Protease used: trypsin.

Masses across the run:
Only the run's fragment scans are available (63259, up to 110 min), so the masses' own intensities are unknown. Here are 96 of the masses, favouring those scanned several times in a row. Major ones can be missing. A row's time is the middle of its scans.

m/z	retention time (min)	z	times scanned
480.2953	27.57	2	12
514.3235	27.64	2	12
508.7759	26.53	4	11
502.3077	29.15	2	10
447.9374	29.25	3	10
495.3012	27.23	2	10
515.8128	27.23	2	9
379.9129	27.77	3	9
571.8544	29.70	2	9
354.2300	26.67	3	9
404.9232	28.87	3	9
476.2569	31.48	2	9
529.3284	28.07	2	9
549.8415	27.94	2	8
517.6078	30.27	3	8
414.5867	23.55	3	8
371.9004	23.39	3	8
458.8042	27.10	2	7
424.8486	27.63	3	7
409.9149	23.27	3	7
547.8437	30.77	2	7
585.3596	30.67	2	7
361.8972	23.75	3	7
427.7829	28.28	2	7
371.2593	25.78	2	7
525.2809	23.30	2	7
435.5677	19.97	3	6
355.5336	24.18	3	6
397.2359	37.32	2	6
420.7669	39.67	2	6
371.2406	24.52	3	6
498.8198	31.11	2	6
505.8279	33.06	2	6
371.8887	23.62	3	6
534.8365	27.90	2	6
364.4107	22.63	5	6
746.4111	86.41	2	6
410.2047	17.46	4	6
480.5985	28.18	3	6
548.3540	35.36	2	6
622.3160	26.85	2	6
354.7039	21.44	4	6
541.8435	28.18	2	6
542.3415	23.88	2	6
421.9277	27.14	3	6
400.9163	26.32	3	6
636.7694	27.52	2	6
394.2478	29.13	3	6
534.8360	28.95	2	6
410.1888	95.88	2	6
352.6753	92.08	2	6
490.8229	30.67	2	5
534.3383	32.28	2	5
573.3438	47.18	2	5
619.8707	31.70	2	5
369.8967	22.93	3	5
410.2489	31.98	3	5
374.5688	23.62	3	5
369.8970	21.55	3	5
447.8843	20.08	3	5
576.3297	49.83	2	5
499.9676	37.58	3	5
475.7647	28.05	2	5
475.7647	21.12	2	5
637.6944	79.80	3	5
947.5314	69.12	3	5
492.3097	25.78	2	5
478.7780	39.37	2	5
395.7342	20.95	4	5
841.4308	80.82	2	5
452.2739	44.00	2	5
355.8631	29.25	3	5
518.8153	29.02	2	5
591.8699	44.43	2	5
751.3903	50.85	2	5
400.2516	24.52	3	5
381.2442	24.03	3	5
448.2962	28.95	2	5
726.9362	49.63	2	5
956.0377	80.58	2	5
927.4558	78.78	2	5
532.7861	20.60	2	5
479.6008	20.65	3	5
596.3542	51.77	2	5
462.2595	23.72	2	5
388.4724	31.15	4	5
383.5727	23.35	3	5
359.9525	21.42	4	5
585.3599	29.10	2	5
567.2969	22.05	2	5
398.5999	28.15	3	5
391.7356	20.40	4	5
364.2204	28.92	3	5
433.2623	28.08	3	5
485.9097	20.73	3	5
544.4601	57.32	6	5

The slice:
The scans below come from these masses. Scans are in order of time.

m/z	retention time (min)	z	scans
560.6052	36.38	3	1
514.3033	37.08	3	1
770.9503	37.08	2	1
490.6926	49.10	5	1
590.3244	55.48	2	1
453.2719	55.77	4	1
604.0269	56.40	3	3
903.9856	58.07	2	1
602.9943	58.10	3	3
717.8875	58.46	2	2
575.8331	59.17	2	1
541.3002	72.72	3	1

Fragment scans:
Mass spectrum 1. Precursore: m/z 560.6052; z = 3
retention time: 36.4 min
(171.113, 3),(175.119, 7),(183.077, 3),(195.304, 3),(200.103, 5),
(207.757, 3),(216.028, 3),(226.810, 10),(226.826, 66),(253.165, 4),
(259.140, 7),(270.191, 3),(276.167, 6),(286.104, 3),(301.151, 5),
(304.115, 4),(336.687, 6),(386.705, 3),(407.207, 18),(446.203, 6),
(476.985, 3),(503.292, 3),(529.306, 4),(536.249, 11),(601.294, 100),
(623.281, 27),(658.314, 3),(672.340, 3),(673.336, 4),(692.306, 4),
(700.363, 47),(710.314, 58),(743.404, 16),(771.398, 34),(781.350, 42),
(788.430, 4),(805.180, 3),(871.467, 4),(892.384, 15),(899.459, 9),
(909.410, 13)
Proposed peptide: IRDTDVAQASSEMTR (prob. 99%)
Peaks accounted for: 171.113 (VA internal), 175.119 (y1), 200.103 (AQ internal), 253.165 (b2-NH3), 259.140 (y2-NH3), 270.191 (b2), 276.167 (y2), 286.104 (SSE-H2O internal), 301.151 (b5++), 304.115 (SSE internal), 407.207 (y3), 446.203 (y8-H2O++), 536.249 (y4), 601.294 (b5), 623.281 (y5), 692.306 (y6-H2O), 700.363 (b6), 710.314 (y6), 743.404 (a7), 771.398 (b7), 781.350 (y7), 871.467 (a8), 892.384 (y8-NH3), 899.459 (b8), 909.410 (y8)

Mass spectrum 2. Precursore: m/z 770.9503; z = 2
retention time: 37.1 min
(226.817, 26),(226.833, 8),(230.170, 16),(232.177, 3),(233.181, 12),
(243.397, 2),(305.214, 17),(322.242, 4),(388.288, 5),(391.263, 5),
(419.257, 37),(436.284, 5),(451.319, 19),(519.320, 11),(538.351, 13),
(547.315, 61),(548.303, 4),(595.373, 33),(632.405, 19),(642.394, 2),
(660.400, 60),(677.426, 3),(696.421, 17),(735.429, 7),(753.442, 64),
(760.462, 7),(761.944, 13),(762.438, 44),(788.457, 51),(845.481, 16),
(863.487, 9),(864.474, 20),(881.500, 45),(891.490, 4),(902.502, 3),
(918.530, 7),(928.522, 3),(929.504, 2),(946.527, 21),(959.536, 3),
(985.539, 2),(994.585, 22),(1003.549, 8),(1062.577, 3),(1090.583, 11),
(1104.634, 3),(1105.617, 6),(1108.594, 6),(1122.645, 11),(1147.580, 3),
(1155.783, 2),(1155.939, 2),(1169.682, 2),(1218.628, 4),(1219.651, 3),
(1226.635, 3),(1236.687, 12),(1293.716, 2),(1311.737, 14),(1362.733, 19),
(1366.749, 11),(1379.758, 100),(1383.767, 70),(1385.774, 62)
Proposed peptide: [+304.2071]-NQIQGTGSK[+304.2071] (prob. 99%)
Peaks accounted for: 305.214 (tag ion), 391.263 (a1), 419.257 (b1), 451.319 (y1), 519.320 (a2), 538.351 (y2), 547.315 (b2), 595.373 (y3), 632.405 (a3), 642.394 (b3-H2O), 660.400 (b3), 696.421 (y4), 735.429 (y5-H2O), 753.442 (y5), 760.462 (a4), 761.944 (precursor-H2O++), 762.438 (precursor-NH3++), 788.457 (b4), 845.481 (b5), 863.487 (y6-H2O), 864.474 (y6-NH3), 881.500 (y6), 918.530 (a6), 928.522 (b6-H2O), 929.504 (b6-NH3), 946.527 (b6), 985.539 (b7-H2O), 994.585 (y7), 1003.549 (b7), 1090.583 (b8), 1104.634 (y8-H2O), 1105.617 (y8-NH3), 1122.645 (y8)

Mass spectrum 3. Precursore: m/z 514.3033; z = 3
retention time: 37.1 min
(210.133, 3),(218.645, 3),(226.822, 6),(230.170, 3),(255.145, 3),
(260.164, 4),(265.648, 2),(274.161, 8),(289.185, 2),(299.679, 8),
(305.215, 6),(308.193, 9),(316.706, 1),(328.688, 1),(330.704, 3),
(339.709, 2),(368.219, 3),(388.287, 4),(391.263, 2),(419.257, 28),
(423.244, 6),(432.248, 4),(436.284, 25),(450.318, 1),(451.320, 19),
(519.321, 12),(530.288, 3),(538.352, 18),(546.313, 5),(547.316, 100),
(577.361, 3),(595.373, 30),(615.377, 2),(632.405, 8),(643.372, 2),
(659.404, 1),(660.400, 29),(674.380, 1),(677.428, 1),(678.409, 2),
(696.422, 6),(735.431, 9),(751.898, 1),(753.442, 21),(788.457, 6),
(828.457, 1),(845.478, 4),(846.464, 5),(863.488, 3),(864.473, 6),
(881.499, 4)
Same neutral mass as scan 2, in a different charge state and at about the same time. Recurring here: that scan's b4, b5, y1, y2, y3, y4, y5 and y6.
Proposed peptide: [+304.2071]-NQIQGTGSK[+304.2071] (prob. 99%)
Peaks accounted for: 289.185 (y3-H2O++), 305.215 (tag ion), 339.709 (y4-H2O++), 368.219 (y5-H2O++), 391.263 (a1), 419.257 (b1), 432.248 (y6-H2O++), 451.320 (y1), 519.321 (a2), 530.288 (b2-NH3), 538.352 (y2), 547.316 (b2), 577.361 (y3-H2O), 595.373 (y3), 632.405 (a3), 643.372 (b3-NH3), 660.400 (b3), 678.409 (y4-H2O), 696.422 (y4), 735.431 (y5-H2O), 753.442 (y5), 788.457 (b4), 828.457 (b5-NH3), 845.478 (b5), 863.488 (y6-H2O), 864.473 (y6-NH3), 881.499 (y6)

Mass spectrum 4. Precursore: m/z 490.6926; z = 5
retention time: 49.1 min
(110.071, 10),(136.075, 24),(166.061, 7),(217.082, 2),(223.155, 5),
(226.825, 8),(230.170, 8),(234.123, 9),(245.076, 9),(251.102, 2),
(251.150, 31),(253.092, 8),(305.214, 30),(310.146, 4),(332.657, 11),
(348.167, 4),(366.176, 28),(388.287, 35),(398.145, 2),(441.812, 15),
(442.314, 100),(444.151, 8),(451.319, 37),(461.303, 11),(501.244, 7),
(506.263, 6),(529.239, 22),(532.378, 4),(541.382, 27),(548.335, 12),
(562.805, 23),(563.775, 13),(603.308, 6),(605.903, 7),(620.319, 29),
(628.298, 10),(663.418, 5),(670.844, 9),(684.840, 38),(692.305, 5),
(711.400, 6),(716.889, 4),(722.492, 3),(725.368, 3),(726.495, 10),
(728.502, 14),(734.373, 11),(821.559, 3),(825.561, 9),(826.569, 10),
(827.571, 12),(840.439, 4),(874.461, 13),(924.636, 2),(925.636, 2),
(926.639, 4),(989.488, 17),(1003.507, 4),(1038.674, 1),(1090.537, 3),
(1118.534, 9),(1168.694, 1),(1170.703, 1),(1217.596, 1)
Proposed peptide: no reliable match

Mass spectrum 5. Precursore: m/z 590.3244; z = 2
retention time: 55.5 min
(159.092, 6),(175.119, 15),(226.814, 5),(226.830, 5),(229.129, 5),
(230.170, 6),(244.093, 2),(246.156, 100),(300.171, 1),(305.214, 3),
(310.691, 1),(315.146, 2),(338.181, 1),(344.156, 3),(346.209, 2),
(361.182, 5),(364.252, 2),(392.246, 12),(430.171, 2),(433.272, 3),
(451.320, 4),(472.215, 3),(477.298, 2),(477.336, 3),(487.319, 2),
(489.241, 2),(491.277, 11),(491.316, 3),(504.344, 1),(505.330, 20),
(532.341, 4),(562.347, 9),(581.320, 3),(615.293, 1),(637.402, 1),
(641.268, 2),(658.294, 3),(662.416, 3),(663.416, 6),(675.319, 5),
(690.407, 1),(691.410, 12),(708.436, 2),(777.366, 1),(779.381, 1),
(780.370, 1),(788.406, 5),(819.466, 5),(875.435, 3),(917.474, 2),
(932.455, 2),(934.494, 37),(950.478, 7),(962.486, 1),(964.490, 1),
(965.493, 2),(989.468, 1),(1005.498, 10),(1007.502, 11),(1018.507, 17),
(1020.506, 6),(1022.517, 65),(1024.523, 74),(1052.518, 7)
Proposed peptide: [+304.2071]-SLWQDAR (prob. 99%)
Peaks accounted for: 159.092 (W immonium), 175.119 (y1), 229.129 (y2-NH3), 244.093 (QD internal), 246.156 (y2), 300.171 (LW internal), 305.214 (tag ion), 315.146 (WQ internal), 344.156 (y3-NH3), 361.182 (y3), 364.252 (a1), 392.246 (b1), 430.171 (WQD internal), 472.215 (y4-NH3), 477.336 (a2), 487.319 (b2-H2O), 489.241 (y4), 505.330 (b2), 581.320 (precursor-H2O++), 658.294 (y5-NH3), 663.416 (a3), 675.319 (y5), 691.410 (b3), 788.406 (y6), 819.466 (b4), 917.474 (b5-NH3), 934.494 (b5)

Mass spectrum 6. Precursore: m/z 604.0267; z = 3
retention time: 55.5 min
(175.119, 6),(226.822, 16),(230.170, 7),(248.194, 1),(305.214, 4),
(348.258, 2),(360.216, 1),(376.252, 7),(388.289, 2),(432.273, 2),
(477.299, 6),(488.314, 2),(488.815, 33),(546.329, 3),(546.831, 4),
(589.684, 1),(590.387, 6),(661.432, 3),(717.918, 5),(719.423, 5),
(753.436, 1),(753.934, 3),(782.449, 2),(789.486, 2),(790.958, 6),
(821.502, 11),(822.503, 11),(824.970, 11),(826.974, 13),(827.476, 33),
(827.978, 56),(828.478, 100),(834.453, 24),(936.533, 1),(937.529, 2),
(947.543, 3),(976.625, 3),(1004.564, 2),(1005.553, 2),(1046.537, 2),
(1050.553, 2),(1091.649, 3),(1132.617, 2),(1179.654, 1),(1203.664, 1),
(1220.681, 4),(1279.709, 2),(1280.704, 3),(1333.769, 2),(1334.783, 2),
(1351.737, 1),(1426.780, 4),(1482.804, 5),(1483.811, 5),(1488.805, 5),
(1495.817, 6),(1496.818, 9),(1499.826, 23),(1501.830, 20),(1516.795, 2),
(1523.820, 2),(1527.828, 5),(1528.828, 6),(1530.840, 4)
Proposed peptide: [+304.2071]-ATLEDLGQAK[+304.2071]R (prob. 99%)
Peaks accounted for: 175.119 (y1), 305.214 (tag ion), 348.258 (a1), 376.252 (b1), 432.273 (y5++), 477.299 (b2), 488.815 (y6++), 546.329 (y7++), 590.387 (b3), 661.432 (y3-NH3), 717.918 (y10++), 719.423 (b4), 789.486 (y4-NH3), 834.453 (b5), 947.543 (b6), 976.625 (y6), 1004.564 (b7), 1091.649 (y7), 1132.617 (b8), 1203.664 (b9), 1220.681 (y8), 1333.769 (y9), 1334.783 (y9 13C)

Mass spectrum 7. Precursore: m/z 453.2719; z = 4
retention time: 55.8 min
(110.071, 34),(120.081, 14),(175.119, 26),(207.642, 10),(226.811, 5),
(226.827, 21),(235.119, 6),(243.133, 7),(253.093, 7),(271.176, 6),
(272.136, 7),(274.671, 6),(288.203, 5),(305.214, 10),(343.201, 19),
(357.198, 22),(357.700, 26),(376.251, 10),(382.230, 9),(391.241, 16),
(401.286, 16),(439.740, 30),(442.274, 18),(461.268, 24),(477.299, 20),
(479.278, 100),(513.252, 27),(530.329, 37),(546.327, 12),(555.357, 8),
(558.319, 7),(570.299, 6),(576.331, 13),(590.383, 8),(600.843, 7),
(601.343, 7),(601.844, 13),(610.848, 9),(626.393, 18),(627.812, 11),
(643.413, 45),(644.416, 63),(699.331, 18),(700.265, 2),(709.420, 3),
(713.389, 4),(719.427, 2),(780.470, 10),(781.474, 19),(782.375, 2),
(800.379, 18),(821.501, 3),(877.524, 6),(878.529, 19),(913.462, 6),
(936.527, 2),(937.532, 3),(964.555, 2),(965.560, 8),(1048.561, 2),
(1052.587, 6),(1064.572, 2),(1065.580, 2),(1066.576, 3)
Same neutral mass as scan 6, in a different charge state and at about the same time. The peaks in common include that scan's b1, b2, b3, b4, y1 and y7++.
Proposed peptide: [+304.2071]-ATLEDLGQAK[+304.2071]R (prob. 90%)
Peaks accounted for: 175.119 (y1), 226.827 (y3+++), 305.214 (tag ion), 376.251 (b1), 477.299 (b2), 546.327 (y7++), 590.383 (b3), 601.844 (y8-H2O++), 610.848 (y8++), 719.427 (b4)
Further peaks fit a co-eluting peptide: [+304.2071]-HIAHDFNDPLTWSHNR, 5+, precursor 453.63. Ions: 513.252 (y4), 555.357 (b2), 626.393 (b3), 699.331 (y5), 800.379 (y6), 913.462 (y7)

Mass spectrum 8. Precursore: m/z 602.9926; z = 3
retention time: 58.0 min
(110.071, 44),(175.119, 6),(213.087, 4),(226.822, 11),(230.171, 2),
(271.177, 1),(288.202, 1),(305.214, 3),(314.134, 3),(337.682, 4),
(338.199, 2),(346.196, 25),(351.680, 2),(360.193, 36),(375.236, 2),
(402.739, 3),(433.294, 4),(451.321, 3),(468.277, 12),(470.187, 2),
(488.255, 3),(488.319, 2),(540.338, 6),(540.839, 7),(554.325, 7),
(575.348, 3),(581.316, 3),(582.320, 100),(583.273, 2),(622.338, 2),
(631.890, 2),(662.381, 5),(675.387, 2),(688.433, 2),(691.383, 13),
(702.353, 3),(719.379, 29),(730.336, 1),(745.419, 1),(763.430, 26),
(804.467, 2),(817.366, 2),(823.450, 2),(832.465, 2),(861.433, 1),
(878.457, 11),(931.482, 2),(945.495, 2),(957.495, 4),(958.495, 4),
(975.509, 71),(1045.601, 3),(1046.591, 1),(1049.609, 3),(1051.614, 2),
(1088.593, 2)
Proposed peptide: [+304.2071]-YNHIPDTSSLSIR (prob. 99%)
Peaks accounted for: 110.071 (H immonium), 175.119 (y1), 213.087 (PD internal), 271.177 (y2-NH3), 288.202 (y2), 305.214 (tag ion), 314.134 (PDT internal), 351.680 (b3-NH3++), 360.193 (b3++), 375.236 (y3), 468.277 (b1), 488.255 (y9++), 488.319 (y4), 554.325 (a2), 575.348 (y5), 582.320 (b2), 662.381 (y6), 691.383 (a3), 702.353 (b3-NH3), 719.379 (b3), 745.419 (y7-H2O), 763.430 (y7), 804.467 (a4), 832.465 (b4), 861.433 (y8-NH3), 878.457 (y8), 957.495 (y9-H2O), 958.495 (y9-H2O 13C), 975.509 (y9), 1088.593 (y10)

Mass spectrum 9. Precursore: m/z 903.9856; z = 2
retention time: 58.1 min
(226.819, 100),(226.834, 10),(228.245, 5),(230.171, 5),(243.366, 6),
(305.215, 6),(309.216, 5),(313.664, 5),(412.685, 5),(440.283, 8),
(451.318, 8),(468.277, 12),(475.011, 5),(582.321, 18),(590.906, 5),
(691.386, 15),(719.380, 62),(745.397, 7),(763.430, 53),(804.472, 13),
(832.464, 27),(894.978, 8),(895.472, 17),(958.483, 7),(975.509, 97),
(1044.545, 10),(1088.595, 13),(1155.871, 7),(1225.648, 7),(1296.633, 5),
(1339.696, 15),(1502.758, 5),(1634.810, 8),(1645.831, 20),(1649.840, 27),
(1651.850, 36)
Same neutral mass as scan 8, in a different charge state and at about the same time. Recurring here: that scan's b1, b2, b3, b4, y7, y9 and y10.
Proposed peptide: [+304.2071]-YNHIPDTSSLSIR (prob. 90%)
Peaks accounted for: 305.215 (tag ion), 440.283 (a1), 468.277 (b1), 582.321 (b2), 691.386 (a3), 719.380 (b3), 763.430 (y7), 804.472 (a4), 832.464 (b4), 894.978 (precursor-H2O++), 895.472 (precursor-NH3++), 958.483 (y9-NH3), 975.509 (y9), 1044.545 (b6), 1088.595 (y10), 1225.648 (y11), 1339.696 (y12)

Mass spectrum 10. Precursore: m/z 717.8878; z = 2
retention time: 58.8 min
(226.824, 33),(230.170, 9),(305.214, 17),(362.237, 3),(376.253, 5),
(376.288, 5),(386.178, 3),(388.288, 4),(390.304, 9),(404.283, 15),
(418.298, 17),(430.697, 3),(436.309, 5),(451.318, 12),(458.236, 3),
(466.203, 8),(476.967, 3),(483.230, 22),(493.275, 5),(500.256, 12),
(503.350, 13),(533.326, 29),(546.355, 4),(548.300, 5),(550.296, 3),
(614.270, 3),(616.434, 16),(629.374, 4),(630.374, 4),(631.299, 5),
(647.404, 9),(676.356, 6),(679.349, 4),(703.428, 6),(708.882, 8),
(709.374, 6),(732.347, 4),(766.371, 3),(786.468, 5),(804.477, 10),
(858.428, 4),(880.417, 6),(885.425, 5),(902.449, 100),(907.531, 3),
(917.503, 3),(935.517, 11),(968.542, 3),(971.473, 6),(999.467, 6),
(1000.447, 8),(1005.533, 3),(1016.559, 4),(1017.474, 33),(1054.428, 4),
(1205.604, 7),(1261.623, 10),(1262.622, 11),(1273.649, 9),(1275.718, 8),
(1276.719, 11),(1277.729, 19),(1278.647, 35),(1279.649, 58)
Proposed peptide: [+304.2071]-LN[+0.9840]GITMPNNR (prob. 99%)
Peaks accounted for: 305.214 (tag ion), 386.178 (y3-NH3), 390.304 (a1), 418.298 (b1), 483.230 (y4-NH3), 500.256 (y4), 533.326 (b2), 614.270 (y5-NH3), 631.299 (y5), 703.428 (b4), 708.882 (precursor-H2O++), 709.374 (precursor-NH3++), 732.347 (y6), 786.468 (b5-H2O), 804.477 (b5), 885.425 (y8-NH3), 902.449 (y8), 917.503 (b6-H2O), 935.517 (b6), 999.467 (y9-H2O), 1000.447 (y9-NH3), 1017.474 (y9)

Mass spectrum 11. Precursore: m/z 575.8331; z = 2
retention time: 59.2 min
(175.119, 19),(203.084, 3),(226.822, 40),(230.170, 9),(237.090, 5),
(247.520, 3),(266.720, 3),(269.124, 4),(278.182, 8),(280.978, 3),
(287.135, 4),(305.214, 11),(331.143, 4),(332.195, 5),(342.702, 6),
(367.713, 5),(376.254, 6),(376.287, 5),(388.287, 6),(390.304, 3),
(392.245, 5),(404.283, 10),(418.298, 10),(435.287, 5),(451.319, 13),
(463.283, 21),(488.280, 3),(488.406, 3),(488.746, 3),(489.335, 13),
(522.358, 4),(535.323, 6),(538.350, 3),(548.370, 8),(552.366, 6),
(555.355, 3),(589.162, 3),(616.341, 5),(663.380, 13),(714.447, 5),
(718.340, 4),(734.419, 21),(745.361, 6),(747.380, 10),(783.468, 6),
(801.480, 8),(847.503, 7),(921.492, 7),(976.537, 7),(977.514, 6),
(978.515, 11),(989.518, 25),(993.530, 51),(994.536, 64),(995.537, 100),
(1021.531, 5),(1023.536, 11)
Proposed peptide: [+304.2071]-VMQALER (prob. 99%)
Peaks accounted for: 175.119 (y1), 287.135 (y2-NH3), 305.214 (tag ion), 376.287 (a1), 404.283 (b1), 488.280 (y4), 535.323 (b2), 616.341 (y5), 663.380 (b3), 734.419 (b4), 747.380 (y6), 847.503 (b5), 976.537 (b6)

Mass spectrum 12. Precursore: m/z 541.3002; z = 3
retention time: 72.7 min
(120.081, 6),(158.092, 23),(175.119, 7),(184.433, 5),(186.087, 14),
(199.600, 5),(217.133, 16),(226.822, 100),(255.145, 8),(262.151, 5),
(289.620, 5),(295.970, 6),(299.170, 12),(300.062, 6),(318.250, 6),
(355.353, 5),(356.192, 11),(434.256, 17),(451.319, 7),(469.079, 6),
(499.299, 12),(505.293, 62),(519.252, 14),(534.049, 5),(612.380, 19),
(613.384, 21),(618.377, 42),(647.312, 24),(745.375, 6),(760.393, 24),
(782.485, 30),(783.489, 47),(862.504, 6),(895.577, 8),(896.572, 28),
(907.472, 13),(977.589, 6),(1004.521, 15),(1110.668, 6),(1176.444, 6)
Proposed peptide: [+304.2071]-EAIPFLQQESR (prob. 99%)
Peaks accounted for: 120.081 (F immonium), 158.092 (y1-NH3), 175.119 (y1), 262.151 (y2), 434.256 (b1), 505.293 (b2), 519.252 (y4), 618.377 (b3), 647.312 (y5), 760.393 (y6), 862.504 (b5), 907.472 (y7), 1004.521 (y8)

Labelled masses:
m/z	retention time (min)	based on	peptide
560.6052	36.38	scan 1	IRDTDVAQASSEMTR
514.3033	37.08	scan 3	[+304.2071]-NQIQGTGSK[+304.2071]
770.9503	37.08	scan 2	[+304.2071]-NQIQGTGSK[+304.2071]
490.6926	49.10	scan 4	no label
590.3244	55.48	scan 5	[+304.2071]-SLWQDAR
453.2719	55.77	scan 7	[+304.2071]-ATLEDLGQAK[+304.2071]R
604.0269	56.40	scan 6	[+304.2071]-ATLEDLGQAK[+304.2071]R
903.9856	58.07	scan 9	[+304.2071]-YNHIPDTSSLSIR
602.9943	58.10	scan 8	[+304.2071]-YNHIPDTSSLSIR
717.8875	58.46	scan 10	[+304.2071]-LN[+0.9840]GITMPNNR
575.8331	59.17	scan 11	[+304.2071]-VMQALER
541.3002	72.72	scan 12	[+304.2071]-EAIPFLQQESR